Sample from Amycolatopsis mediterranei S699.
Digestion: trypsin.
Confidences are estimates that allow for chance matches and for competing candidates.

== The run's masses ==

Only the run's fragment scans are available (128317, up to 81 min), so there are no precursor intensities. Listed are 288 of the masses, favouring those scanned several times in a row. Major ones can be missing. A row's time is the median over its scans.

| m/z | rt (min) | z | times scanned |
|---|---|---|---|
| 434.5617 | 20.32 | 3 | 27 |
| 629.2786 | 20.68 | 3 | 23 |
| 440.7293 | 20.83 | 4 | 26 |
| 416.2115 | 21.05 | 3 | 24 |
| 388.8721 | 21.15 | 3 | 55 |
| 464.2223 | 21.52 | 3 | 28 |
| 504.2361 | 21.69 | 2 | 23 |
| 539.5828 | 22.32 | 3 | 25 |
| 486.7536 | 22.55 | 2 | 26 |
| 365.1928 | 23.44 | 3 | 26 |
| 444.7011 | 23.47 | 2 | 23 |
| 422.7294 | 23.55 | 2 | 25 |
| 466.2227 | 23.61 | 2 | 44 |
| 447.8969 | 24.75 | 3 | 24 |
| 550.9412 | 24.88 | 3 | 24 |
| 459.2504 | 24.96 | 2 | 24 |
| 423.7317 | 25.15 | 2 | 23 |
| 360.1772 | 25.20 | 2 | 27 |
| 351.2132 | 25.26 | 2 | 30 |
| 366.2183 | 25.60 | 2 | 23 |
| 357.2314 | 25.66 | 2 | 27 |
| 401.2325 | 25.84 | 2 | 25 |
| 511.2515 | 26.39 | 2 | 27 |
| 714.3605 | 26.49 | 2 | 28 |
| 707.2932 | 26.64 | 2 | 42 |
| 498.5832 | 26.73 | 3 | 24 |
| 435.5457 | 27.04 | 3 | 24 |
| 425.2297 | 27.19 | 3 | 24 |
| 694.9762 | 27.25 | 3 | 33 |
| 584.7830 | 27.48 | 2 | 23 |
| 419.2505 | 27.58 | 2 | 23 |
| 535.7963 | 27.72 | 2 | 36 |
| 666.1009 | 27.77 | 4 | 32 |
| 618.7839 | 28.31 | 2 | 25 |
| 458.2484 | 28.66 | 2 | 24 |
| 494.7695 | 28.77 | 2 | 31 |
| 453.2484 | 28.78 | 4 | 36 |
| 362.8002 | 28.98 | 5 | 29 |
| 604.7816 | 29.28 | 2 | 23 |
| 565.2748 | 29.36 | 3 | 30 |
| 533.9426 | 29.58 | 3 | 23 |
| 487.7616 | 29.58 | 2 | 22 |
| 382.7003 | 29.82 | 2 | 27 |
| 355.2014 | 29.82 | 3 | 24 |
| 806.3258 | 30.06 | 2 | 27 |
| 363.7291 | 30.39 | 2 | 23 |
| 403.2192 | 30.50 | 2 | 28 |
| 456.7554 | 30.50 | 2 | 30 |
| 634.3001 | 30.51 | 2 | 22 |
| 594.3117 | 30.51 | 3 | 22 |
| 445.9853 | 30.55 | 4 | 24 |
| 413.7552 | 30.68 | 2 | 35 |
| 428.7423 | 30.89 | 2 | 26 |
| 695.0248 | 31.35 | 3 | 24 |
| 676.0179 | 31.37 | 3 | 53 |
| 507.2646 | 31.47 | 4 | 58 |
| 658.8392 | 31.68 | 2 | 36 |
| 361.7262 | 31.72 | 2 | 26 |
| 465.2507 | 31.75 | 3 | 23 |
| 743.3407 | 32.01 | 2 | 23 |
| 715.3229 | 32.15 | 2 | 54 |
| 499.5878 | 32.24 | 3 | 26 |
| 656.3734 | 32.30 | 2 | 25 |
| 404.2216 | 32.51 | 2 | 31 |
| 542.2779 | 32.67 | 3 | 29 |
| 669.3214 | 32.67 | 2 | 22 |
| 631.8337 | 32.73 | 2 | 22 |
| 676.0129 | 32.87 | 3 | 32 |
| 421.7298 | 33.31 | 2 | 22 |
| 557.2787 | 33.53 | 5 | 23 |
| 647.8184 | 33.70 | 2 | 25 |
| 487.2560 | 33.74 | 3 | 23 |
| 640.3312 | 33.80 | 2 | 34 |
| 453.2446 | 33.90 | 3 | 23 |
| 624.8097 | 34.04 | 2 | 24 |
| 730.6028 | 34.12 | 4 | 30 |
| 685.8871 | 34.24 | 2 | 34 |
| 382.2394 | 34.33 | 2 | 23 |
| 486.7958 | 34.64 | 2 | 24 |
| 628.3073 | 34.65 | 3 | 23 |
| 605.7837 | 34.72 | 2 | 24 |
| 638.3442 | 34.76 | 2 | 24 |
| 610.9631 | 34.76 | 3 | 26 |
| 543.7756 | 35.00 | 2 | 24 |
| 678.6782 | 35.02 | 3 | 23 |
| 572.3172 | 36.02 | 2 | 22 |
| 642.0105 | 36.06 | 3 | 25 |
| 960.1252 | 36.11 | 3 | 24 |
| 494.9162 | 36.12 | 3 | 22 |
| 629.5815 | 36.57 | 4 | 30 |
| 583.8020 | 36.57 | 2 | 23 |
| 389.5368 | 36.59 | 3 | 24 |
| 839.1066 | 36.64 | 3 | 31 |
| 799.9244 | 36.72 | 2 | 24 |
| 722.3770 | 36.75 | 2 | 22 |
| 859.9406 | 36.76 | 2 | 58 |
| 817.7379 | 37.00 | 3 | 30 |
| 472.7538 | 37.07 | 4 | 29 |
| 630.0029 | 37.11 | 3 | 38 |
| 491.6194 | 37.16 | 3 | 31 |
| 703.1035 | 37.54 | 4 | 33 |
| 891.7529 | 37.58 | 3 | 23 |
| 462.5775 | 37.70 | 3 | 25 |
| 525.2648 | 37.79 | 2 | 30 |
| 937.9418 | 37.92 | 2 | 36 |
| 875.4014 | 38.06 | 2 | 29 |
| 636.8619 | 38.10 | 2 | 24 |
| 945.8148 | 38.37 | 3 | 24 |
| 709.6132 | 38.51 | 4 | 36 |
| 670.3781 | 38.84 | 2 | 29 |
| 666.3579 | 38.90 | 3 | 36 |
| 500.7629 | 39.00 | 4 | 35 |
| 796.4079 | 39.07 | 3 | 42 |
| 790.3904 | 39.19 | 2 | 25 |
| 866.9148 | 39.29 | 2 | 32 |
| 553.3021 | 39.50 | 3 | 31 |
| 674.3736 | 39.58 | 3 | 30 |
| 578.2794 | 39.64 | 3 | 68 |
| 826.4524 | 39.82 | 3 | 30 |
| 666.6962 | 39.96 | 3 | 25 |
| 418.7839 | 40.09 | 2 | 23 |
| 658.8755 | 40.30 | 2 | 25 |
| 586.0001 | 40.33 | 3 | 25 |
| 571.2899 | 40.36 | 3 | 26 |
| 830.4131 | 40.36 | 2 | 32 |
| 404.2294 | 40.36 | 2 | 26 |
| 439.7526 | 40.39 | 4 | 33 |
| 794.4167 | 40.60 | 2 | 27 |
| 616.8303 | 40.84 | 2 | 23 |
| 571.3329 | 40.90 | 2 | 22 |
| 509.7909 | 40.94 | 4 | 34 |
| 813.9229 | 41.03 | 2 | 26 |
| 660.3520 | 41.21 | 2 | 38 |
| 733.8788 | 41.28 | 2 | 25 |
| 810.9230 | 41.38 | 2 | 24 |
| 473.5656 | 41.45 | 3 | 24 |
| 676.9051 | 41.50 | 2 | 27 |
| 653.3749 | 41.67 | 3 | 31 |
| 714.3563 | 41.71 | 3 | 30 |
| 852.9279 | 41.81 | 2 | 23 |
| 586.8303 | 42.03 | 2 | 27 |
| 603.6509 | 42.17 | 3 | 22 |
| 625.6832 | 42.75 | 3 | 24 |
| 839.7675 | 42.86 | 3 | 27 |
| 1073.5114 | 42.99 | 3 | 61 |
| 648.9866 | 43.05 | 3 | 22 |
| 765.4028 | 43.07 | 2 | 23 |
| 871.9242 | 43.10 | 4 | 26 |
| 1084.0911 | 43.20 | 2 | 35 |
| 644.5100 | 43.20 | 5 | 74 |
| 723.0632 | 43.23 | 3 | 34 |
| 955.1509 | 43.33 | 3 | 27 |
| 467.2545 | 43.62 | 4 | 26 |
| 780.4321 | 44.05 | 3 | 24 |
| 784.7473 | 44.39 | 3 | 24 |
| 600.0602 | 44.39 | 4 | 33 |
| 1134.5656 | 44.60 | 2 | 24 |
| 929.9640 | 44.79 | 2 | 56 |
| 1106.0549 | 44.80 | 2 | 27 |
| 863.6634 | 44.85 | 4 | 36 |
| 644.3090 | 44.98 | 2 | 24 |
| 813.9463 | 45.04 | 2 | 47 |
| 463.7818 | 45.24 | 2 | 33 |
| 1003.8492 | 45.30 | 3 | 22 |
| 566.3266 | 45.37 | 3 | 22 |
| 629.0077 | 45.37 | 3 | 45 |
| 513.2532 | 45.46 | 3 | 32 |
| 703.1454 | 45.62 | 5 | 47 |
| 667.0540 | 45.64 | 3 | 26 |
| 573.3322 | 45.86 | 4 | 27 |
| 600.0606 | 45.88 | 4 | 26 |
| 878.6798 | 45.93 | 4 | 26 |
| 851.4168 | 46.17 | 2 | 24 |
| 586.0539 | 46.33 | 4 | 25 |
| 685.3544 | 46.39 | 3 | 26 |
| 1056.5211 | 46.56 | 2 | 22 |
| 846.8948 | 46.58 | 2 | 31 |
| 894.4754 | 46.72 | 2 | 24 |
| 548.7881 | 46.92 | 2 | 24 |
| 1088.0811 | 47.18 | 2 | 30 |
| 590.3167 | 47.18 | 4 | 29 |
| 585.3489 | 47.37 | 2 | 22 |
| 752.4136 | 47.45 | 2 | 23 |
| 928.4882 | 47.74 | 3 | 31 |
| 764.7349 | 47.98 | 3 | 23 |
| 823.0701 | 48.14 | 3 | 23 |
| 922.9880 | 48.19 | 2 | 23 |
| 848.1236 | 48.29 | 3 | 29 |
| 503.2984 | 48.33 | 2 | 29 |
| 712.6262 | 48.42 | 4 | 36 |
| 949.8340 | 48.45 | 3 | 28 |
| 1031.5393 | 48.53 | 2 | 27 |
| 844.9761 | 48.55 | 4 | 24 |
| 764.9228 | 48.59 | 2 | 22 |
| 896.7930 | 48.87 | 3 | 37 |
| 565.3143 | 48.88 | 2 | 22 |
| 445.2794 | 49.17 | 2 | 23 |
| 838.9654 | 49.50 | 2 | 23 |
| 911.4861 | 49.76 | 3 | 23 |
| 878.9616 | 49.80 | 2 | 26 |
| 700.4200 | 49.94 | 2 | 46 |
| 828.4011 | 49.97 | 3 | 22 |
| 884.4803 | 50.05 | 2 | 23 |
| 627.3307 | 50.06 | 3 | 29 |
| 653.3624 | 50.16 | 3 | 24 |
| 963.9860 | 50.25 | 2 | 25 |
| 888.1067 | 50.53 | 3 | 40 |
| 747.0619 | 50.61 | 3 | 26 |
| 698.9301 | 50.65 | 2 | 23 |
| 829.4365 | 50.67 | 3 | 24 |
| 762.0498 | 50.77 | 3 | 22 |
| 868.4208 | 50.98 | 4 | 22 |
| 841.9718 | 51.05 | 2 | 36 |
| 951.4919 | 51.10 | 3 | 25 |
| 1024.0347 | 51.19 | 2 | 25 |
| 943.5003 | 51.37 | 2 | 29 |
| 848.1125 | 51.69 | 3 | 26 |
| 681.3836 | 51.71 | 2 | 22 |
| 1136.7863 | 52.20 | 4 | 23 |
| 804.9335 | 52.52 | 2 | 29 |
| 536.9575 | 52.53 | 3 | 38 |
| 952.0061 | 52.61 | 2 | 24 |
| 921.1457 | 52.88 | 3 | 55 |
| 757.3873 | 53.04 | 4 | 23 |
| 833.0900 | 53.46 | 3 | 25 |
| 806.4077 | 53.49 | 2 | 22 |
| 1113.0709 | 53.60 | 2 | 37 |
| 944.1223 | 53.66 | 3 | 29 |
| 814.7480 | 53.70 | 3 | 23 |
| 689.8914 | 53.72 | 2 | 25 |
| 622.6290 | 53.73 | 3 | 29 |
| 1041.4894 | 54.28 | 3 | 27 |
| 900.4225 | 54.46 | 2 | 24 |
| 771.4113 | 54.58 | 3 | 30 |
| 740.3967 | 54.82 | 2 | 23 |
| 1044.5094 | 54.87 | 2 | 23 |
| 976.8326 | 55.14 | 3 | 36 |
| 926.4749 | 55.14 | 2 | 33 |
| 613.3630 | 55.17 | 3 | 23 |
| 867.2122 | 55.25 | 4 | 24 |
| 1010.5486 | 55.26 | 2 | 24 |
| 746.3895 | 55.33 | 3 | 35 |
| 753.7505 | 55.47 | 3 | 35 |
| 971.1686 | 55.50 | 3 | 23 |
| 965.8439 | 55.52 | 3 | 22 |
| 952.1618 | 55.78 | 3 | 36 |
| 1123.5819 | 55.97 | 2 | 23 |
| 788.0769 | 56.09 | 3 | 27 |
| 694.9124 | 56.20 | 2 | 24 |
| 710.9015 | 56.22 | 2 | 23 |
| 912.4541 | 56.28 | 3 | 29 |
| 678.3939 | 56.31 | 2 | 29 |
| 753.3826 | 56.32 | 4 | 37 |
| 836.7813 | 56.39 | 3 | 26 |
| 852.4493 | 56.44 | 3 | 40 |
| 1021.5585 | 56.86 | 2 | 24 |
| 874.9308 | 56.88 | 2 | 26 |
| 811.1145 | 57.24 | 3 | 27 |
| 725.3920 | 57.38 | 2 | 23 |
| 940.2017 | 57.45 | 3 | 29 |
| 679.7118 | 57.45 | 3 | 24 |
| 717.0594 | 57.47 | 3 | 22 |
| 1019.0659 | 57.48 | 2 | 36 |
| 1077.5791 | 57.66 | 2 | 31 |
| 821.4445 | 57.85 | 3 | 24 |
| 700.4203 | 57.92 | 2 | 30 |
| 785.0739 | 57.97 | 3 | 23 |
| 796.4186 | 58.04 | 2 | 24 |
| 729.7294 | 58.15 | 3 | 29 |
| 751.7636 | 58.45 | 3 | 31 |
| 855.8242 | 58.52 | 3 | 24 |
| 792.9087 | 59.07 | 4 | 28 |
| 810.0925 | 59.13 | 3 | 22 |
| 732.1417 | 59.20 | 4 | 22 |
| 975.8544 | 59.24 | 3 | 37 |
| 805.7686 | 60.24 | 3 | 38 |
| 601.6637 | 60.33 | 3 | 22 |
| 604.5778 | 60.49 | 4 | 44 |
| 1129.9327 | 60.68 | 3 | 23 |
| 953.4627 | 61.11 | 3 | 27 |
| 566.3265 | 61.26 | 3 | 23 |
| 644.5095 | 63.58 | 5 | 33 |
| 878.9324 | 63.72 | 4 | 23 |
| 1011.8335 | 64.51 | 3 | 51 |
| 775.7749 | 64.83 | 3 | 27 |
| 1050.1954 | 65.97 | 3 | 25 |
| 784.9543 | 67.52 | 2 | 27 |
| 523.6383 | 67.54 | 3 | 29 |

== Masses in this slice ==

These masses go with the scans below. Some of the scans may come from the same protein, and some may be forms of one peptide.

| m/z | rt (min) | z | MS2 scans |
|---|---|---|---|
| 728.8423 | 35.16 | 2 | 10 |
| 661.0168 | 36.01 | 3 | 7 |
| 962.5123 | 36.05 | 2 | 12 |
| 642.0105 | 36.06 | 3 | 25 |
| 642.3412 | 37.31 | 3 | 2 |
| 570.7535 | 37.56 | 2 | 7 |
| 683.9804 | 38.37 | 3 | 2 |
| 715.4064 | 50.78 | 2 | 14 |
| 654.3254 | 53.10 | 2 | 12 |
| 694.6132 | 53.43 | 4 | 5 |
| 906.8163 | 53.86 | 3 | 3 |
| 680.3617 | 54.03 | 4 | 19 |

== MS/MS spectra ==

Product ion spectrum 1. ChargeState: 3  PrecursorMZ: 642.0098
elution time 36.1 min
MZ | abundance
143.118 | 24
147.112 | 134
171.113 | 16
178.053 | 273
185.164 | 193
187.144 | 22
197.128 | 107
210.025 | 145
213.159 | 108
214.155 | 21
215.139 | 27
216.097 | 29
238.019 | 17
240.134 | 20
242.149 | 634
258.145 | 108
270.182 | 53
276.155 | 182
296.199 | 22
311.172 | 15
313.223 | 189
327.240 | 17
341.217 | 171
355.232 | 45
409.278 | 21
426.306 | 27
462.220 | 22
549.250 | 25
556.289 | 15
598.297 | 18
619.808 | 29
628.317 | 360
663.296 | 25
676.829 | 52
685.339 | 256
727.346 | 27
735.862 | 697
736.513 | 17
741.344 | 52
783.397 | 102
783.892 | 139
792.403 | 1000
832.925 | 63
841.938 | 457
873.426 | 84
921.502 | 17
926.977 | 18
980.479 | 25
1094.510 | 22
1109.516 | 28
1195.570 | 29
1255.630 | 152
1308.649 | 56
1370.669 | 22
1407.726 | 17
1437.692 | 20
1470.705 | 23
Candidate sequences:
* AGLVLTNPERPINSGEEK, probability 0.99
Peak identities: 143.12 is internal-GL-CO | 147.11 is y1 | 171.11 is internal-GL | 185.16 is internal-LV-CO | 187.14 is internal-LT-CO | 197.13 is internal-LT-H2O | 213.16 is internal-LV | 214.16 is a3 | 215.14 is internal-LT | 216.10 is internal-TN | 242.15 is b3 | 258.15 is y2-H2O | 270.18 is internal-GLV | 276.16 is y2 | 313.22 is a4 | 341.22 is b4 | 462.22 is y4 | 549.25 is y5 | 619.81 is y11-NH3 2+ | 628.32 is y11 2+ | 663.30 is y6 | 676.83 is y12-NH3 2+ | 685.34 is y12 2+ | 727.35 is y13-NH3 2+ | 735.86 is y13 2+ | 783.40 is y14-H2O 2+ | 783.89 is y14-NH3 2+ | 792.40 is y14 2+ | 832.93 is y15-H2O 2+ | 841.94 is y15 2+ | 873.43 is y8 | 1255.63 is y11 | 1470.71 is y13

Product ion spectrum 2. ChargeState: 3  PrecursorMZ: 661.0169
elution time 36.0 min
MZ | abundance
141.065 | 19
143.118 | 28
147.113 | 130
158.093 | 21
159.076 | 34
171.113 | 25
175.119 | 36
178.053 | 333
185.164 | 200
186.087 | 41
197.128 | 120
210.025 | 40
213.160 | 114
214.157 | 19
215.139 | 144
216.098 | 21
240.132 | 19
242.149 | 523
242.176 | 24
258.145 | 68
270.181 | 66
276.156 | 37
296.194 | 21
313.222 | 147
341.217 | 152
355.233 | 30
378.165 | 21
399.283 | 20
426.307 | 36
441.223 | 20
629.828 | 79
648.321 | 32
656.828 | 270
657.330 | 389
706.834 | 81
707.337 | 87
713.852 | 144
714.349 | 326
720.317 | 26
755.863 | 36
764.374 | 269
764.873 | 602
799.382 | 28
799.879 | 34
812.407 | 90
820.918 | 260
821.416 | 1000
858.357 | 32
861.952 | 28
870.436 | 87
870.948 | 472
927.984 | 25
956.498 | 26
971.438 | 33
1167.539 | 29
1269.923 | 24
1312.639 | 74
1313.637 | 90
Candidate sequences:
* AGLVLTNPERPINSGE[Carbamidomethyl]EK, probability 0.35
Peak identities: 147.11 is y1 | 214.16 is a3 | 242.15 is b3 | 258.15 is y2-H2O | 270.18 is internal-GLV | 276.16 is y2 | 313.22 is a4 | 341.22 is b4 | 648.32 is y11-NH3 2+ | 656.83 is y11 2+ | 657.33 is y11 2+ iso1 | 713.85 is y12 2+ | 720.32 is y6 | 755.86 is y13-NH3 2+ | 764.37 is y13 2+ | 812.41 is y14-NH3 2+ | 820.92 is y14 2+ | 1312.64 is y11 | 1313.64 is y11 iso1

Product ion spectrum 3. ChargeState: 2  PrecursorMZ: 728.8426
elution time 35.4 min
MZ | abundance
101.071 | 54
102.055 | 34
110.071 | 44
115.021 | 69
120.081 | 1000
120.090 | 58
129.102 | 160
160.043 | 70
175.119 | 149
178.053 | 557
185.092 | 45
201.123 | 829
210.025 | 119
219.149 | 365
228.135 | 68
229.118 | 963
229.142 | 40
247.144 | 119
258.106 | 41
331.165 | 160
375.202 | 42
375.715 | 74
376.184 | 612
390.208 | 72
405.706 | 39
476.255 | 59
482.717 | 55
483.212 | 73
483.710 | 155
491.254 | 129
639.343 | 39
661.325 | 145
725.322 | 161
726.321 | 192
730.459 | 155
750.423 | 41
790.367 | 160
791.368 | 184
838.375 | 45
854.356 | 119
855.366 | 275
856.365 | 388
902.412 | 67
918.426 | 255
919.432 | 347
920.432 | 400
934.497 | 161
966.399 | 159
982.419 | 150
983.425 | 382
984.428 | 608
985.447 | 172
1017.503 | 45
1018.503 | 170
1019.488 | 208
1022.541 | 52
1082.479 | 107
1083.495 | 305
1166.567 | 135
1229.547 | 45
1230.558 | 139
Candidate sequences:
* DIFVQESM[Oxidation]TTNR, probability 0.99
Peak identities: 101.07 is immonium Q | 102.06 is immonium E | 120.08 is immonium F | 175.12 is y1 | 201.12 is a2 | 229.12 is b2 | 375.20 is internal-FVQ | 376.18 is b3 | 390.21 is y3 | 491.25 is y4 | 661.33 is y6-CH4SO | 725.32 is y6 | 790.37 is y7-CH4SO | 854.36 is y7 | 918.43 is y8-CH4SO | 982.42 is y8

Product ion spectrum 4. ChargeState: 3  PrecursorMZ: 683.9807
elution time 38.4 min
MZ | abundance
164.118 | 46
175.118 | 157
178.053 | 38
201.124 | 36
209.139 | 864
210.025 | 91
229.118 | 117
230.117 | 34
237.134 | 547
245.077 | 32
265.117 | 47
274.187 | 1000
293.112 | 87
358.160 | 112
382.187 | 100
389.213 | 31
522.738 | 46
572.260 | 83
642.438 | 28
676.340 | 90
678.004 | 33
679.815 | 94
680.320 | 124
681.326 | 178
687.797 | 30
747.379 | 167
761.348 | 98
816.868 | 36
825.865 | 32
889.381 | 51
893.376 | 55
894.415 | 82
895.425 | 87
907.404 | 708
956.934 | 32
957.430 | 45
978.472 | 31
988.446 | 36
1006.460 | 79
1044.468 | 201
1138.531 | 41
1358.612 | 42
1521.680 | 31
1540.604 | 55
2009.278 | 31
Candidate sequences:
* HVYEYGGSLHC[Carbamidomethyl]ATWDVR, probability 0.99
Peak identities: 175.12 is y1 | 201.12 is internal-SL | 209.14 is a2 | 237.13 is b2 | 265.12 is internal-YE-CO | 274.19 is y2 | 293.11 is internal-YE | 382.19 is b3-H2O | 389.21 is y3 | 522.74 is y8 2+ | 572.26 is b10 2+ | 676.34 is y5 | 679.82 is y12 2+ | 680.32 is y12 2+ iso1 | 687.80 is b12 2+ | 747.38 is y6 | 761.35 is y13 2+ | 816.87 is y14-H2O 2+ | 825.87 is y14 2+ | 893.38 is b8 | 907.40 is y7 | 956.93 is y16 2+ | 957.43 is y16 2+ iso1 | 978.47 is a9 | 988.45 is b9-H2O | 1006.46 is b9 | 1044.47 is y8 | 1358.61 is y12 | 1521.68 is y13

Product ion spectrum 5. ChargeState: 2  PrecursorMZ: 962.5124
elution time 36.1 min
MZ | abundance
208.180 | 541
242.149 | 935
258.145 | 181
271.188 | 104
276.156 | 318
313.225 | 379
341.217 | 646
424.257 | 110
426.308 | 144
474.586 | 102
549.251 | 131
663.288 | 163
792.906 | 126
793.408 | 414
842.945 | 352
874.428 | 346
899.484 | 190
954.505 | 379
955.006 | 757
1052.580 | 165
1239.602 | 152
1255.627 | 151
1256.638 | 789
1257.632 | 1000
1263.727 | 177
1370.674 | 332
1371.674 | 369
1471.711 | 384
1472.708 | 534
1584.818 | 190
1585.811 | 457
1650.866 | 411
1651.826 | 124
Same neutral mass as scan 1, at another charge and at about the same time. The peaks in common include scan 1's b3, b4, y2, y5, y6 and y11.
Candidate sequences:
* AGLVLTNPERPINSGEEK, probability 0.90
Peak identities: 242.15 is b3 | 258.15 is y2-H2O | 276.16 is y2 | 313.23 is a4 | 341.22 is b4 | 549.25 is y5 | 663.29 is y6 | 1255.63 is y11

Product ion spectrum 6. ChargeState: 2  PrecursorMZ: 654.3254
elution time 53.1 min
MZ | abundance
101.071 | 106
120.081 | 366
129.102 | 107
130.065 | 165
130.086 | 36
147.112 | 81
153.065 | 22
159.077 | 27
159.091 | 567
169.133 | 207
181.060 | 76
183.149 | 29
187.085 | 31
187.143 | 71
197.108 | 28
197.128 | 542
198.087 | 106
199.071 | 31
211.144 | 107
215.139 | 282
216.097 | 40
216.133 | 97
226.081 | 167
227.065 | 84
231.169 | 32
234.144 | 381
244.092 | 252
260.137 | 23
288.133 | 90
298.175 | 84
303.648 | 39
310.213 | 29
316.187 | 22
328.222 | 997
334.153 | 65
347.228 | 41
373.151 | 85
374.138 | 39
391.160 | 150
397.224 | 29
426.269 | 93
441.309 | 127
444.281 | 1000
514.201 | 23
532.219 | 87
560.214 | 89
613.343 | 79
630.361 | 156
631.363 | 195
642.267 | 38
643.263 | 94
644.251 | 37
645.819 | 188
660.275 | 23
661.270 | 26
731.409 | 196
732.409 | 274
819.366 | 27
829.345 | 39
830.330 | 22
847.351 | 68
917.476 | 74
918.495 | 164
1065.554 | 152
Candidate sequences:
* QDFWTWPLSK, probability 0.99
Peak identities: 101.07 is a1 | 120.08 is immonium F | 129.10 is y1-H2O | 130.09 is y1-NH3 | 147.11 is y1 | 159.09 is immonium W | 183.15 is internal-PL-CO | 211.14 is internal-PL | 216.10 is a2 | 216.13 is y2-H2O | 226.08 is b2-H2O | 227.07 is b2-NH3 | 234.14 is y2 | 244.09 is b2 | 260.14 is internal-WT-CO | 288.13 is internal-WT | 298.18 is internal-PLS | 334.15 is internal-FW | 347.23 is y3 | 373.15 is b3-H2O | 374.14 is b3-NH3 | 391.16 is b3 | 397.22 is internal-WPL | 426.27 is y4-H2O | 444.28 is y4 | 560.21 is b4-NH3 | 630.36 is y5 | 660.28 is b5-H2O | 731.41 is y6

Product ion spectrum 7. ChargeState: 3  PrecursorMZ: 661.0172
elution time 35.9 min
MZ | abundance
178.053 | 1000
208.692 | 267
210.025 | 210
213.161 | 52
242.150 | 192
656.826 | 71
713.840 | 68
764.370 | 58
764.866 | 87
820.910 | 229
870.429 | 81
Candidate sequences:
* AGLVLTNPERPINSGEE[Carbamidomethyl]K, probability 0.10
* AGLVLTNPERPINSGE[Carbamidomethyl]EK, probability 0.10
* AGLVLTNPE[Carbamidomethyl]RPINSGEEK, probability 0.10
Peak identities under the best match: 242.15 is b3 | 656.83 is y11 2+ | 713.84 is y12 2+ | 764.37 is y13 2+ | 764.87 is y13 2+ iso1 | 820.91 is y14 2+

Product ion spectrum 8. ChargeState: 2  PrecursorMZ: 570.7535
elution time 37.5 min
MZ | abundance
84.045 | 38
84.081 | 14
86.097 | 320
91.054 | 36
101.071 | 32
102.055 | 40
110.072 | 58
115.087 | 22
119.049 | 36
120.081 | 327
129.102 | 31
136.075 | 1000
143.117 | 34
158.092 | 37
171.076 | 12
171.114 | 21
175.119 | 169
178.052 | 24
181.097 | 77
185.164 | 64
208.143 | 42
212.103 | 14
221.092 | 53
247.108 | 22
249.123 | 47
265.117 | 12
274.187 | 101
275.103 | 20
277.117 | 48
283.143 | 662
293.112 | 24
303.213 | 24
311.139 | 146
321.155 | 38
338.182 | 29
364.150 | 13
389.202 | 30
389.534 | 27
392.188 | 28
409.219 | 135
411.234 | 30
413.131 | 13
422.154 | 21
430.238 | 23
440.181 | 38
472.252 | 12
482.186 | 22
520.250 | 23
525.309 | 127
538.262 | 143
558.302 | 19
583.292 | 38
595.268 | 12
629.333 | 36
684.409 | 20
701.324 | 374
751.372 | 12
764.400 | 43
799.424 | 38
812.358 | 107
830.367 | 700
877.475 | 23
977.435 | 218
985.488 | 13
Candidate sequences:
* YFEYEAYR, probability 0.99
Peak identities: 84.05 is immonium E-H2O | 102.06 is immonium E | 120.08 is immonium F | 136.08 is immonium Y | 158.09 is y1-NH3 | 175.12 is y1 | 249.12 is internal-FE-CO | 265.12 is internal-EY-CO | 275.10 is internal-EY-H2O | 277.12 is internal-FE | 283.14 is a2 | 293.11 is internal-EY | 311.14 is b2 | 321.16 is y2-NH3 | 338.18 is y2 | 364.15 is internal-YEA | 392.19 is y3-NH3 | 409.22 is y3 | 422.15 is internal-EYE | 440.18 is b3 | 520.25 is y4-H2O | 538.26 is y4 | 701.32 is y5 | 812.36 is y6-H2O | 830.37 is y6 | 977.44 is y7

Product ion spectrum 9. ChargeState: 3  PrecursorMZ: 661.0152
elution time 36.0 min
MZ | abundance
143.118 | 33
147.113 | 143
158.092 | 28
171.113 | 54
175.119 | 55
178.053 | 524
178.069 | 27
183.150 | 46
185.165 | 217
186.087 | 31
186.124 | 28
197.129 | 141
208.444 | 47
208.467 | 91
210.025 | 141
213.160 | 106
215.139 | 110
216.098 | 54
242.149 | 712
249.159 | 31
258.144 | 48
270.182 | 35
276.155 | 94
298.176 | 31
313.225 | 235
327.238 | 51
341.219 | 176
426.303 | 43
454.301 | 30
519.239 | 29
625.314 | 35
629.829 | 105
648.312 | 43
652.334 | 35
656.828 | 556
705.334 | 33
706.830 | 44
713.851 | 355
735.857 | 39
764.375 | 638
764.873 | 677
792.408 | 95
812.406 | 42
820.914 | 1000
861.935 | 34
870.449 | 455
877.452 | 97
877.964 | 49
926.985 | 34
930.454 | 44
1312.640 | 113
Compared with scan 5, this peptide measures about 57.01 Da heavier. Recurring here: scan 5's b3, b4 and y2. Shifted by that mass: that scan's y11 to 1312.64.
Candidate sequences:
* AGLVLTNPERPINSGE[Carbamidomethyl]EK, probability 0.70
Peak identities: 143.12 is internal-GL-CO | 147.11 is y1 | 171.11 is internal-GL | 185.17 is internal-LV-CO | 197.13 is internal-LT-H2O | 213.16 is internal-LV | 215.14 is internal-LT | 216.10 is internal-TN | 242.15 is b3 | 258.14 is y2-H2O | 270.18 is internal-GLV | 276.16 is y2 | 313.23 is a4 | 341.22 is b4 | 454.30 is b5 | 519.24 is y4 | 648.31 is y11-NH3 2+ | 656.83 is y11 2+ | 705.33 is y12-NH3 2+ | 713.85 is y12 2+ | 764.38 is y13 2+ | 764.87 is y13 2+ iso1 | 812.41 is y14-NH3 2+ | 820.91 is y14 2+ | 861.94 is y15-NH3 2+ | 870.45 is y15 2+ | 926.99 is y16 2+ | 930.45 is y8 | 1312.64 is y11

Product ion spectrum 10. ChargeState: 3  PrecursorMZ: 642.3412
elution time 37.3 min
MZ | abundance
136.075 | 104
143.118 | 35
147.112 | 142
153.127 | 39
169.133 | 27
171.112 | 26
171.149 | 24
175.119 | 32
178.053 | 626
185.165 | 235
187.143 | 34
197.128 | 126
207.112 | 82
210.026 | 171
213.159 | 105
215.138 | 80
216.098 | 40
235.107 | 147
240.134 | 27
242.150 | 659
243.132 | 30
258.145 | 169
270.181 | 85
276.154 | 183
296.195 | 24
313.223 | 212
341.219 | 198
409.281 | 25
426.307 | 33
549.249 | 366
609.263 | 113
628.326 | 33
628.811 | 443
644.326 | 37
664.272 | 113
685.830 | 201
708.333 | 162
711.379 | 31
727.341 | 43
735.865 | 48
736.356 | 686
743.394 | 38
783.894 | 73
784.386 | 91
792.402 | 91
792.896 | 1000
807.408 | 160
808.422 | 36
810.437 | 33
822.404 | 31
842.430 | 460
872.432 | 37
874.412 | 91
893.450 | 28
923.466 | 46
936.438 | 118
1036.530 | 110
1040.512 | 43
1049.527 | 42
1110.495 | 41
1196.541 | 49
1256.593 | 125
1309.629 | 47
Compared with scan 5, the neutral mass is about 0.99 Da heavier. The peaks in common include scan 5's b3, b4, y2 and y5. Moved by the same mass: scan 5's y6 to 664.27, y11 to 1256.59.
Candidate sequences:
* AGLVLTNPERPIN[Deamidated]SGEEK, probability 0.90
Peak identities: 143.12 is internal-GL-CO | 147.11 is y1 | 171.11 is internal-GL | 185.17 is internal-LV-CO | 187.14 is internal-LT-CO | 197.13 is internal-LT-H2O | 213.16 is internal-LV | 215.14 is internal-LT | 216.10 is internal-TN | 242.15 is b3 | 258.15 is y2-H2O | 270.18 is internal-GLV | 276.15 is y2 | 313.22 is a4 | 341.22 is b4 | 549.25 is y5 | 628.81 is y11 2+ | 664.27 is y6 | 685.83 is y12 2+ | 727.34 is y13-H2O 2+ | 736.36 is y13 2+ | 783.89 is y14-H2O 2+ | 784.39 is y14-NH3 2+ | 792.90 is y14 2+ | 842.43 is y15 2+ | 874.41 is y8 | 1256.59 is y11

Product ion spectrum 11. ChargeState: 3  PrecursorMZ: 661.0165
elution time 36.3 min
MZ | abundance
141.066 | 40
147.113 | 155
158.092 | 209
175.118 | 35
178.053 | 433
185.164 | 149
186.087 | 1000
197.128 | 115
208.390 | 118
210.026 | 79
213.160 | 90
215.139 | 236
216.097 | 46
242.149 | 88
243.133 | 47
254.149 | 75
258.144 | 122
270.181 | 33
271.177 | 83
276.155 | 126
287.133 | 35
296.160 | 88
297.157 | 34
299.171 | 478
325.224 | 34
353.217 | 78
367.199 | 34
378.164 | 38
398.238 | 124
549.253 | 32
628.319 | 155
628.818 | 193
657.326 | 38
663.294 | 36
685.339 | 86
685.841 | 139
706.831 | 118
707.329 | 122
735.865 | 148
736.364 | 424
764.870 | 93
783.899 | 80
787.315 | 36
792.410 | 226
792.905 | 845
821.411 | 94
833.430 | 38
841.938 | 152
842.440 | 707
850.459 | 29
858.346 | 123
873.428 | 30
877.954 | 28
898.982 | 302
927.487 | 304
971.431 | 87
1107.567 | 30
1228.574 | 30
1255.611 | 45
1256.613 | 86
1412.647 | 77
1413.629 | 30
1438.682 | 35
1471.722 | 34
Against scan 5, this peptide measures about 57.02 Da heavier. Recurring here: that scan's y2, y5, y6 and y11. Shifted by that mass: scan 5's b3 to 299.17, b4 to 398.24.
Candidate sequences:
* [Carbamidomethyl]-AGLVLTNPERPINSGEEK, probability 0.75
Peak identities: 147.11 is y1 | 158.09 is a2 | 186.09 is b2 | 258.14 is y2-H2O | 270.18 is internal-GLV | 271.18 is a3 | 276.16 is y2 | 299.17 is b3 | 398.24 is b4 | 549.25 is y5 | 628.32 is y11 2+ | 628.82 is y11 2+ iso1 | 663.29 is y6 | 685.34 is y12 2+ | 685.84 is y12 2+ iso1 | 735.87 is y13 2+ | 783.90 is y14-NH3 2+ | 792.41 is y14 2+ | 833.43 is y15-NH3 2+ | 841.94 is y15 2+ | 873.43 is y8 | 1255.61 is y11

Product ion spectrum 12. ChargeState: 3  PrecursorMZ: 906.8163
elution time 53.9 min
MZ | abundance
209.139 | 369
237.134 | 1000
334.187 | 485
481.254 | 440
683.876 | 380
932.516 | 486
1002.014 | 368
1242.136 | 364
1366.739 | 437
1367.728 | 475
Candidate sequences:
* VHPVHFPLDYFPSHIDATFIPLR, probability 0.60
Peak identities: 209.14 is a2 | 237.13 is b2 | 334.19 is b3 | 481.25 is internal-PVHF | 683.88 is y12 2+ | 932.52 is y8 | 1366.74 is y12

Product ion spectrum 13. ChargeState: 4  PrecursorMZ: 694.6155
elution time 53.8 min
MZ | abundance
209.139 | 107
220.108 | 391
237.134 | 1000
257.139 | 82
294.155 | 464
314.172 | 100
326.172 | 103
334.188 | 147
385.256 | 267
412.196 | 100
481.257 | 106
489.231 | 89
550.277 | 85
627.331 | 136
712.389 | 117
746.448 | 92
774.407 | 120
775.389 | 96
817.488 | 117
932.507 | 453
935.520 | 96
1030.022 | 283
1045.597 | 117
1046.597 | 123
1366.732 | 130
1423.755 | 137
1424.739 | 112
Candidate sequences:
* VHPVH[Carbamidomethyl]FPLDYFPSHIDATFIPLR, probability 0.50
* VH[Carbamidomethyl]PVHFPLDYFPSHIDATFIPLR, probability 0.10
* [Carbamidomethyl]-VHPVHFPLDYFPSHIDATFIPLR, probability 0.10
Peak identities under the best match: 209.14 is a2 | 237.13 is b2 | 294.16 is internal-VH[Carbamidomethyl] | 314.17 is b5 2+ | 326.17 is internal-PLD | 334.19 is b3 | 385.26 is y3 | 489.23 is internal-PLDY | 550.28 is b9 2+ | 627.33 is b5 | 746.45 is y6 | 774.41 is b6 | 817.49 is y7 | 932.51 is y8 | 1045.60 is y9 | 1046.60 is y9 iso1 | 1366.73 is y12

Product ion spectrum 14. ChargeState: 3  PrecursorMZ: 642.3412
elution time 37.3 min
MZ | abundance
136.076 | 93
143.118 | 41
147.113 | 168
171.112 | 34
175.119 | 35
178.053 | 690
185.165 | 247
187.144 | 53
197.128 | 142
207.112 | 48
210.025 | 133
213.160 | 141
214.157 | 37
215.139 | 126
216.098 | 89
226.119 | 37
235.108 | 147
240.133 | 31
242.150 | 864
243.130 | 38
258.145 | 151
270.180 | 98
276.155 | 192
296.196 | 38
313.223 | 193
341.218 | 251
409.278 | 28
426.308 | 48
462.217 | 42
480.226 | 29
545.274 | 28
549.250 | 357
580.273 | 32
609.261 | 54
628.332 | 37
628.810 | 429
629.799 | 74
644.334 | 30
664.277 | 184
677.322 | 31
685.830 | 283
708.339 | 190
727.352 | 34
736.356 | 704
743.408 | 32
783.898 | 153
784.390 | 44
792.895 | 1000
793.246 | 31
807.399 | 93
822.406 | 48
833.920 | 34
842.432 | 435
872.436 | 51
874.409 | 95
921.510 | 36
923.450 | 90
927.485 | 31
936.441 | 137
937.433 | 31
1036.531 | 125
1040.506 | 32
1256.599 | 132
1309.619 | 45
The same precursor as scan 10 and at about the same time. Shared peaks include that scan's y6, y8, y11, y11 2+, y12 2+, y13 2+, y14 2+ and y15 2+.
Candidate sequences:
* AGLVLTNPERPIN[Deamidated]SGEEK, probability 0.90
Peak identities: 143.12 is internal-GL-CO | 147.11 is y1 | 171.11 is internal-GL | 185.17 is internal-LV-CO | 187.14 is internal-LT-CO | 197.13 is internal-LT-H2O | 213.16 is internal-LV | 214.16 is a3 | 215.14 is internal-LT | 216.10 is internal-TN | 242.15 is b3 | 258.15 is y2-H2O | 270.18 is internal-GLV | 276.16 is y2 | 313.22 is a4 | 341.22 is b4 | 462.22 is y4 | 549.25 is y5 | 628.81 is y11 2+ | 664.28 is y6 | 677.32 is y12-NH3 2+ | 685.83 is y12 2+ | 727.35 is y13-H2O 2+ | 736.36 is y13 2+ | 783.90 is y14-H2O 2+ | 784.39 is y14-NH3 2+ | 792.90 is y14 2+ | 833.92 is y15-NH3 2+ | 842.43 is y15 2+ | 874.41 is y8 | 927.49 is y17 2+ | 1256.60 is y11

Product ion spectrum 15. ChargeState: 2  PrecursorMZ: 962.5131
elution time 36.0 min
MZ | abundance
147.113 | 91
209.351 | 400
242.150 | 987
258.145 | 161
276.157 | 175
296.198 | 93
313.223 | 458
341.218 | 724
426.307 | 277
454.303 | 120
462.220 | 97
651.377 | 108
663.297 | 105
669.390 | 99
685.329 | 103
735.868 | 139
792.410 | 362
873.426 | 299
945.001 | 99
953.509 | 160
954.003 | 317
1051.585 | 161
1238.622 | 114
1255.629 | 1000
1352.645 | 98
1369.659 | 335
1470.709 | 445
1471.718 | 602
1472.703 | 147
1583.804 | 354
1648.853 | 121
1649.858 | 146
Same precursor as scan 5 and at about the same time. Shared peaks include scan 5's b3, b4, y2, y6 and y11.
Candidate sequences:
* AGLVLTNPERPINSGEEK, probability 0.99
Peak identities: 147.11 is y1 | 242.15 is b3 | 258.15 is y2-H2O | 276.16 is y2 | 313.22 is a4 | 341.22 is b4 | 426.31 is a5 | 454.30 is b5 | 462.22 is y4 | 651.38 is b7-H2O | 663.30 is y6 | 669.39 is b7 | 685.33 is y12 2+ | 735.87 is y13 2+ | 792.41 is y14 2+ | 873.43 is y8 | 953.51 is p-H2O 2+ | 954.00 is p-NH3 2+ | 1051.59 is b10 | 1238.62 is y11-NH3 | 1255.63 is y11 | 1352.65 is y12-NH3 | 1369.66 is y12 | 1470.71 is y13 | 1471.72 is y13 iso1 | 1583.80 is y14 | 1648.85 is b16 | 1649.86 is b16 iso1

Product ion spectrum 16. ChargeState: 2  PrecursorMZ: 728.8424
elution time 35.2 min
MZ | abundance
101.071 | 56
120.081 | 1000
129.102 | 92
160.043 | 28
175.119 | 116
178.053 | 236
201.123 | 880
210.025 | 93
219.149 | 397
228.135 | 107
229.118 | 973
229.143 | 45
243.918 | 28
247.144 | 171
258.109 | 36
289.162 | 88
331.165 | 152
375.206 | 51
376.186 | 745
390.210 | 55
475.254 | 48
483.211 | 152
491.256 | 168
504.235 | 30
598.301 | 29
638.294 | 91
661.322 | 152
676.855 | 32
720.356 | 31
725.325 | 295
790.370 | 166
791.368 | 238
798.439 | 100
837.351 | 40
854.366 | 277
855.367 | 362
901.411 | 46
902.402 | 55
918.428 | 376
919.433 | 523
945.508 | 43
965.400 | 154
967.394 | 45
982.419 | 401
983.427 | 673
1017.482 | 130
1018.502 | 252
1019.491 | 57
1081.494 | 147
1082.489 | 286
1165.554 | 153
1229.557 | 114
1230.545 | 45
Same precursor as scan 3 and at about the same time. The peaks in common include that scan's b2, b3, y1, y3, y4, y6, y7 and y8.
Candidate sequences:
* DIFVQESM[Oxidation]TTNR, probability 0.99
Peak identities: 101.07 is immonium Q | 120.08 is immonium F | 175.12 is y1 | 201.12 is a2 | 219.15 is internal-FV-CO | 228.14 is internal-VQ | 229.12 is b2 | 247.14 is internal-FV | 258.11 is internal-QE | 289.16 is y2 | 376.19 is b3 | 390.21 is y3 | 475.25 is b4 | 491.26 is y4 | 638.29 is y5 | 661.32 is y6-CH4SO | 725.33 is y6 | 790.37 is y7-CH4SO | 854.37 is y7 | 918.43 is y8-CH4SO | 965.40 is y8-NH3 | 982.42 is y8 | 1081.49 is y9

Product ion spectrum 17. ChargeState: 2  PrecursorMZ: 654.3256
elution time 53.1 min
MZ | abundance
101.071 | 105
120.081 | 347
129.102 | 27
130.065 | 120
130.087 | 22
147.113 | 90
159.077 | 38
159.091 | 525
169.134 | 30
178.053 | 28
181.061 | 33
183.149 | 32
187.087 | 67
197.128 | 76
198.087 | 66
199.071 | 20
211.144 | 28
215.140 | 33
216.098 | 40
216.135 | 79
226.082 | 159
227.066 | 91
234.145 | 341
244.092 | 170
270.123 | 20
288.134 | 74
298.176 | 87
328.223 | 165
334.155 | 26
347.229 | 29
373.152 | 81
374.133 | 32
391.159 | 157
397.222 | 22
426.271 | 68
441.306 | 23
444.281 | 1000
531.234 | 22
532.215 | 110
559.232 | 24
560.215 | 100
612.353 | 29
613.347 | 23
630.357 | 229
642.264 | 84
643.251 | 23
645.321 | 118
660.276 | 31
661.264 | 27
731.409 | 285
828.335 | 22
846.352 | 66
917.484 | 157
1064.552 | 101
Same precursor as scan 6 and at about the same time. Shared peaks include scan 6's b2, b3, y1, y2, y3, y4, y5 and y6.
Candidate sequences:
* QDFWTWPLSK, probability 0.99
Peak identities: 101.07 is a1 | 120.08 is immonium F | 129.10 is y1-H2O | 130.09 is y1-NH3 | 147.11 is y1 | 159.09 is immonium W | 183.15 is internal-PL-CO | 211.14 is internal-PL | 216.10 is a2 | 216.14 is y2-H2O | 226.08 is b2-H2O | 227.07 is b2-NH3 | 234.15 is y2 | 244.09 is b2 | 270.12 is internal-WT-H2O | 288.13 is internal-WT | 298.18 is internal-PLS | 334.16 is internal-FW | 347.23 is y3 | 373.15 is b3-H2O | 374.13 is b3-NH3 | 391.16 is b3 | 397.22 is internal-WPL | 426.27 is y4-H2O | 444.28 is y4 | 559.23 is b4-H2O | 560.22 is b4-NH3 | 612.35 is y5-H2O | 630.36 is y5 | 645.32 is p-H2O 2+ | 660.28 is b5-H2O | 661.26 is b5-NH3 | 731.41 is y6 | 846.35 is b6-H2O | 917.48 is y7 | 1064.55 is y8

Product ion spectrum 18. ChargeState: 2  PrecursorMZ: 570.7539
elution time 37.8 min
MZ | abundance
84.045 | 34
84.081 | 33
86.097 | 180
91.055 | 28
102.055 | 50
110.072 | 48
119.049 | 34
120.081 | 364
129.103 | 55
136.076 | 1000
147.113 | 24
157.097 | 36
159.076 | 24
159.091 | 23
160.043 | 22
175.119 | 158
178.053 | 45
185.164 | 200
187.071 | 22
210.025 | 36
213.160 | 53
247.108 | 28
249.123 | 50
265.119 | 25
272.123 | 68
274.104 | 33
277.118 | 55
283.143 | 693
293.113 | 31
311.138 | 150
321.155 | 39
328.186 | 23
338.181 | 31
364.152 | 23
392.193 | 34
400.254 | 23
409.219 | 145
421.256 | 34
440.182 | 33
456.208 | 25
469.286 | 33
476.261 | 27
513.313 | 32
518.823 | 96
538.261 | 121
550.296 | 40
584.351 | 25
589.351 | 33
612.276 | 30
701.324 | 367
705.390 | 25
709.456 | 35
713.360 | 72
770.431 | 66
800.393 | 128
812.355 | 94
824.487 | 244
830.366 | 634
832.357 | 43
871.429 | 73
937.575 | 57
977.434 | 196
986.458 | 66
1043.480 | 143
Same precursor as scan 8 and at about the same time. The peaks in common include that scan's b3, y1, y2, y3, y4, y5, y6 and y7.
Candidate sequences:
* YFEYEAYR, probability 0.99
Peak identities: 84.05 is immonium E-H2O | 102.06 is immonium E | 120.08 is immonium F | 136.08 is immonium Y | 175.12 is y1 | 249.12 is internal-FE-CO | 265.12 is internal-EY-CO | 277.12 is internal-FE | 283.14 is a2 | 293.11 is internal-EY | 311.14 is b2 | 321.16 is y2-NH3 | 338.18 is y2 | 364.15 is internal-YEA | 392.19 is y3-NH3 | 409.22 is y3 | 440.18 is b3 | 538.26 is y4 | 701.32 is y5 | 812.36 is y6-H2O | 830.37 is y6 | 977.43 is y7

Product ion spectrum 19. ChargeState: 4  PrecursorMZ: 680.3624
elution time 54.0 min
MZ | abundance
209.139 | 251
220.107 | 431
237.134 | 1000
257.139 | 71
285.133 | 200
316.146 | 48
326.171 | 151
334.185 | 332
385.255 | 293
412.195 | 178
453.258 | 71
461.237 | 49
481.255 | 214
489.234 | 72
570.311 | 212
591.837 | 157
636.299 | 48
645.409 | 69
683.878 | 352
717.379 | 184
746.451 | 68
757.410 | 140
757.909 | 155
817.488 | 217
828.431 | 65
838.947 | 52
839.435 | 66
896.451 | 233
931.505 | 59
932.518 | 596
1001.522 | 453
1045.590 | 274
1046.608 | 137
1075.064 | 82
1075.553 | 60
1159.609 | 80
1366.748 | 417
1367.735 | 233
Candidate sequences:
* VHPVHFPLDYFPSHIDATFIPLR, probability 0.99
Peak identities: 209.14 is a2 | 237.13 is b2 | 257.14 is internal-HF-CO | 285.13 is internal-HF | 326.17 is internal-PLD | 334.19 is b3 | 385.26 is y3 | 481.26 is internal-PVHF | 489.23 is internal-PLDY | 570.31 is b5 | 591.84 is y10 2+ | 636.30 is internal-PLDYF | 645.41 is y5 | 683.88 is y12 2+ | 717.38 is b6 | 746.45 is y6 | 757.41 is y13 2+ | 757.91 is y13 2+ iso1 | 817.49 is y7 | 838.95 is y14 2+ | 896.45 is y15 2+ | 932.52 is y8 | 1001.52 is y17 2+ | 1045.59 is y9 | 1075.06 is y18 2+ | 1366.75 is y12

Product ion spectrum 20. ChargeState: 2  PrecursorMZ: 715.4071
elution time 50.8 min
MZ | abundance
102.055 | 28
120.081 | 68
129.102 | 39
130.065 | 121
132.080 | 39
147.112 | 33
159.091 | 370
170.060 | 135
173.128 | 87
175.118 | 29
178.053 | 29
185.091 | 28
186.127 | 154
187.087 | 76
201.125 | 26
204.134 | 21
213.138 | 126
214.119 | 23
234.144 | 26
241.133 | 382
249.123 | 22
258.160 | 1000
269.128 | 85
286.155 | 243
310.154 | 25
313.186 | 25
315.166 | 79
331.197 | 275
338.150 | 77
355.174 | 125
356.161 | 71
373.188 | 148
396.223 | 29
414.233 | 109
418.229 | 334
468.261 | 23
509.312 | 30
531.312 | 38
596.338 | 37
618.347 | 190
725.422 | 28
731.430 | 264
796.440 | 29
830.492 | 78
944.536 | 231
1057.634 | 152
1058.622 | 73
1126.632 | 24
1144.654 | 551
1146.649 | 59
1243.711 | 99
Candidate sequences:
* WVSINVLSISPSK, probability 0.99
Peak identities: 129.10 is y1-H2O | 147.11 is y1 | 159.09 is immonium W | 173.13 is internal-SI-CO | 185.09 is internal-SP | 201.13 is internal-SI | 214.12 is internal-NV | 234.14 is y2 | 258.16 is a2 | 286.16 is b2 | 313.19 is y3-H2O | 315.17 is internal-SIN | 331.20 is y3 | 355.17 is b3-H2O | 373.19 is b3 | 414.23 is internal-VSIN | 418.23 is y4 | 468.26 is b4-H2O | 531.31 is y5 | 618.35 is y6 | 731.43 is y7 | 830.49 is y8 | 944.54 is y9 | 1057.63 is y10 | 1126.63 is y11-H2O | 1144.65 is y11 | 1243.71 is y12

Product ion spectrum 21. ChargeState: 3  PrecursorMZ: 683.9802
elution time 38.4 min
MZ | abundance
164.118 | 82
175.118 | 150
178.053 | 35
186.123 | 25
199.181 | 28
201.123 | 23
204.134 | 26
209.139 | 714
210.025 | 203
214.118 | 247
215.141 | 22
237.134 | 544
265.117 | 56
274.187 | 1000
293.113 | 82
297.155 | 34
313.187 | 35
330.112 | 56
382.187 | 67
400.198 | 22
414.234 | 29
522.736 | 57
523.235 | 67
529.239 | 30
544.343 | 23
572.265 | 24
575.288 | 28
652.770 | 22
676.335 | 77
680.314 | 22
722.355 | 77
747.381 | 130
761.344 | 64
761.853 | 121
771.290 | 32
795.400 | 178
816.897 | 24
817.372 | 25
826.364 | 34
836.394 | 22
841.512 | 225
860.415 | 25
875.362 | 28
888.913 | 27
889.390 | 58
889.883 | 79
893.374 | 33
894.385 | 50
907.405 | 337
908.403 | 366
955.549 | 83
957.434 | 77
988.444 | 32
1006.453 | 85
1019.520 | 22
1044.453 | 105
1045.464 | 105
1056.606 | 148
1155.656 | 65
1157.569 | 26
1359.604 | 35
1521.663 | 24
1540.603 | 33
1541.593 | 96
Same precursor as scan 4 and at about the same time. Recurring here: that scan's y2, y5, y6, y7, y8, y8 2+, y13 and y13 2+.
Candidate sequences:
* HVYEYGGSLHC[Carbamidomethyl]ATWDVR, probability 0.99
Peak identities: 175.12 is y1 | 201.12 is internal-SL | 209.14 is a2 | 237.13 is b2 | 265.12 is internal-YE-CO | 274.19 is y2 | 293.11 is internal-YE | 382.19 is b3-H2O | 400.20 is b3 | 522.74 is y8 2+ | 523.24 is y8 2+ iso1 | 529.24 is b4 | 572.27 is b10 2+ | 575.29 is y4 | 676.34 is y5 | 747.38 is y6 | 761.34 is y13 2+ | 875.36 is b8-H2O | 889.39 is y7-H2O | 893.37 is b8 | 907.41 is y7 | 908.40 is y7 iso1 | 988.44 is b9-H2O | 1006.45 is b9 | 1044.45 is y8 | 1045.46 is y8 iso1 | 1521.66 is y13
Probable second peptide in the scan: VNVTNPTVLQVGK, charge 2, m/z 684.90; its peaks: 204.13 is y2 | 214.12 is b2 | 313.19 is b3 | 414.23 is b4 | 544.34 is y5 | 841.51 is y8 | 955.55 is y9 | 1056.61 is y10

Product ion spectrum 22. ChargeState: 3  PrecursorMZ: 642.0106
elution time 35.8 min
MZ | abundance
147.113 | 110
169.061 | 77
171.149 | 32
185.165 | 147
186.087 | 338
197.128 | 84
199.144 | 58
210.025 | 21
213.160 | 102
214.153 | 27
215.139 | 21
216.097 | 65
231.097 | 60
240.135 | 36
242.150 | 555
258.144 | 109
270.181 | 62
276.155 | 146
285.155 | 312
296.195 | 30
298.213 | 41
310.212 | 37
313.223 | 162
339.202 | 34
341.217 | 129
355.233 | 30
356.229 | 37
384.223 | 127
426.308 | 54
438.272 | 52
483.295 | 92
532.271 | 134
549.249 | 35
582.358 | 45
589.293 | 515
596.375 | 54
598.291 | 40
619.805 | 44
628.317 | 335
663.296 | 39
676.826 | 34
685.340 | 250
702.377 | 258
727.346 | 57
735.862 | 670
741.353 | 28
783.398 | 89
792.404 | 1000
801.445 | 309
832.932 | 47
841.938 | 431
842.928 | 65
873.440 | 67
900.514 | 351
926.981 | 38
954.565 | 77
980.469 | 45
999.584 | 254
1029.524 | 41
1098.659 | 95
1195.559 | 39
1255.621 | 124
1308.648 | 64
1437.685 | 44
The same neutral mass as scan 5, in a different charge state and at about the same time. The peaks in common include scan 5's b3, b4, y2, y5, y6 and y11.
Candidate sequences:
* AGLVLTNPERPINSGEEK, probability 0.99
Peak identities: 147.11 is y1 | 185.17 is internal-LV-CO | 197.13 is internal-LT-H2O | 213.16 is internal-LV | 214.15 is a3 | 215.14 is internal-LT | 216.10 is internal-TN | 242.15 is b3 | 258.14 is y2-H2O | 270.18 is internal-GLV | 276.16 is y2 | 313.22 is a4 | 341.22 is b4 | 549.25 is y5 | 619.81 is y11-NH3 2+ | 628.32 is y11 2+ | 663.30 is y6 | 676.83 is y12-NH3 2+ | 685.34 is y12 2+ | 727.35 is y13-NH3 2+ | 735.86 is y13 2+ | 783.40 is y14-H2O 2+ | 792.40 is y14 2+ | 832.93 is y15-H2O 2+ | 841.94 is y15 2+ | 873.44 is y8 | 926.98 is y17 2+ | 1029.52 is y9 | 1255.62 is y11
Probable second peptide in the scan: GQVVVVLGPSGSGK, charge 2, m/z 642.37; its peaks: 186.09 is b2 | 285.16 is b3 | 384.22 is b4 | 483.30 is b5 | 532.27 is y6 | 582.36 is b6 | 589.29 is y7 | 702.38 is y8 | 801.45 is y9 | 900.51 is y10 | 999.58 is y11

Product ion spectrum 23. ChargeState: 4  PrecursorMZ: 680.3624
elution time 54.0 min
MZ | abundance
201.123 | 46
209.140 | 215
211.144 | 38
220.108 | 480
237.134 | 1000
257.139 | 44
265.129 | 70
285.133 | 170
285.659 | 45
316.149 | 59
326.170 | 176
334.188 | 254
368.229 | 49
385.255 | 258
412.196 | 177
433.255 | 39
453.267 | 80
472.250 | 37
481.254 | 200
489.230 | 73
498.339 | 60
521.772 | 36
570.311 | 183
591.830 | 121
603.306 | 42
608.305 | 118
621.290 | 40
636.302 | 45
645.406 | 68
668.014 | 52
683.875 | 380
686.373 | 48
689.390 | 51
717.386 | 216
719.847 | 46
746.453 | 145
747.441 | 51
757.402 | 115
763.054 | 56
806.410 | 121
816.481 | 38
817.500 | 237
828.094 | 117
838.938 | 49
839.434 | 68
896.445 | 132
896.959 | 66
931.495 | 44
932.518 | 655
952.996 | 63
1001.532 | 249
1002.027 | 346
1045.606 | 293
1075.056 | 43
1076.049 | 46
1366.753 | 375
The same precursor as scan 19 and at about the same time. The peaks in common include scan 19's y10 2+, y12, y12 2+, y13 2+, y14 2+, y15 2+, y17 2+ and y18 2+.
Candidate sequences:
* VHPVHFPLDYFPSHIDATFIPLR, probability 0.99
Peak identities: 209.14 is a2 | 211.14 is internal-PL | 237.13 is b2 | 257.14 is internal-HF-CO | 285.13 is internal-HF | 285.66 is b5 2+ | 326.17 is internal-PLD | 334.19 is b3 | 368.23 is y3-NH3 | 385.26 is y3 | 433.26 is b4 | 481.25 is internal-PVHF | 489.23 is internal-PLDY | 498.34 is y4 | 521.77 is b9 2+ | 570.31 is b5 | 591.83 is y10 2+ | 603.31 is b10 2+ | 636.30 is internal-PLDYF | 645.41 is y5 | 668.01 is y17 3+ | 683.88 is y12 2+ | 689.39 is a6 | 717.39 is b6 | 746.45 is y6 | 757.40 is y13 2+ | 817.50 is y7 | 828.09 is y21 3+ | 838.94 is y14 2+ | 839.43 is y14 2+ iso1 | 896.45 is y15 2+ | 932.52 is y8 | 953.00 is y16 2+ | 1001.53 is y17 2+ | 1002.03 is y17 2+ iso1 | 1045.61 is y9 | 1075.06 is y18 2+ | 1366.75 is y12

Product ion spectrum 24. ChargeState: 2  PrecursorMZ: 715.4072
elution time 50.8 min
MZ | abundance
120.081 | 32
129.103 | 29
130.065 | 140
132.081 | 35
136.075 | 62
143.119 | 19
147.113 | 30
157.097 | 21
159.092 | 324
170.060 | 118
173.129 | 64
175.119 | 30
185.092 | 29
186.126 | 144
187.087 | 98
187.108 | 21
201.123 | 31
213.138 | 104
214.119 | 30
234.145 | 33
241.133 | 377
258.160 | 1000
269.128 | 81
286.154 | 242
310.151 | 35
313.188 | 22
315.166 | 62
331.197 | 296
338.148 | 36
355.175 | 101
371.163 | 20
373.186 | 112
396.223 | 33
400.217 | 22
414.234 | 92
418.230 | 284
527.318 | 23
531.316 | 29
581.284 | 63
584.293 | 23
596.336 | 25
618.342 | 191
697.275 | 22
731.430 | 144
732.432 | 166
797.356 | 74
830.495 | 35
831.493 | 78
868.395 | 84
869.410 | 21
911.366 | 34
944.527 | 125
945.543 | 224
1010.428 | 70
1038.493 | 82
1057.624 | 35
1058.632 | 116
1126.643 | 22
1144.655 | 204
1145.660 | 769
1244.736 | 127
Same precursor as scan 20 and at about the same time. Recurring here: scan 20's y3, y4, y5, y6, y7, y8, y10 and y11.
Candidate sequences:
* WVSINVLSISPSK, probability 0.99
Peak identities: 129.10 is y1-H2O | 147.11 is y1 | 157.10 is internal-SP-CO | 159.09 is immonium W | 173.13 is internal-SI-CO | 185.09 is internal-SP | 187.11 is internal-VS | 201.12 is internal-SI | 214.12 is internal-NV | 234.15 is y2 | 258.16 is a2 | 286.15 is b2 | 313.19 is y3-H2O | 315.17 is internal-SIN | 331.20 is y3 | 355.18 is b3-H2O | 373.19 is b3 | 400.22 is y4-H2O | 414.23 is internal-VSIN | 418.23 is y4 | 531.32 is y5 | 618.34 is y6 | 731.43 is y7 | 830.50 is y8 | 1057.62 is y10 | 1126.64 is y11-H2O | 1144.66 is y11

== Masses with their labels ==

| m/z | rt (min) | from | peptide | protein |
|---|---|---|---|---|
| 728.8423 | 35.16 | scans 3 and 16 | DIFVQESM[Oxidation]TTNR | Glycine amidinotransferase (A0A9R0P264) |
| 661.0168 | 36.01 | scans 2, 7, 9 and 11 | [Carbamidomethyl]-AGLVLTNPERPINSGEEK (uncertain) | Glycine amidinotransferase (A0A9R0P264), if the peptide is right |
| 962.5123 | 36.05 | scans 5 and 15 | AGLVLTNPERPINSGEEK | Glycine amidinotransferase (A0A9R0P264) |
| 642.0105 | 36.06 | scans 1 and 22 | AGLVLTNPERPINSGEEK | Glycine amidinotransferase (A0A9R0P264) |
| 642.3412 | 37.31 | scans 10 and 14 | AGLVLTNPERPIN[Deamidated]SGEEK | Glycine amidinotransferase (A0A9R0P264) |
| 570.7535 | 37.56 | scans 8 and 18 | YFEYEAYR | Glycine amidinotransferase (A0A9R0P264) |
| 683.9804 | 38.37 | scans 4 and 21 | HVYEYGGSLHC[Carbamidomethyl]ATWDVR | Glycine amidinotransferase (A0A9R0P264) |
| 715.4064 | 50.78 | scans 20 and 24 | WVSINVLSISPSK | Glycine amidinotransferase (A0A9R0P264) |
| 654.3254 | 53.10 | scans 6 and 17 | QDFWTWPLSK | Glycine amidinotransferase (A0A9R0P264) |
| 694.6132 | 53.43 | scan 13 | VHPVH[Carbamidomethyl]FPLDYFPSHIDATFIPLR (uncertain) | Glycine amidinotransferase (A0A9R0P264), if the peptide is right |
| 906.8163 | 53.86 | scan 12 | VHPVHFPLDYFPSHIDATFIPLR (uncertain) | Glycine amidinotransferase (A0A9R0P264), if the peptide is right |
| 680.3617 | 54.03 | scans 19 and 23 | VHPVHFPLDYFPSHIDATFIPLR | Glycine amidinotransferase (A0A9R0P264) |

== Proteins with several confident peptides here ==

- Scans 1, 3, 4, 5, 6, 8, 10, 14, 15, 16, 17, 18, 19, 20, 21, 22, 23 and 24: 7 peptides of Glycine amidinotransferase (RAM_32010, A0A9R0P264). These scans cover residues 131-138, 168-177, 207-218, 235-275, 306-318 and 346-362 of its 376 residues. Scans 2, 7, 9, 11, 12 and 13 may belong here too.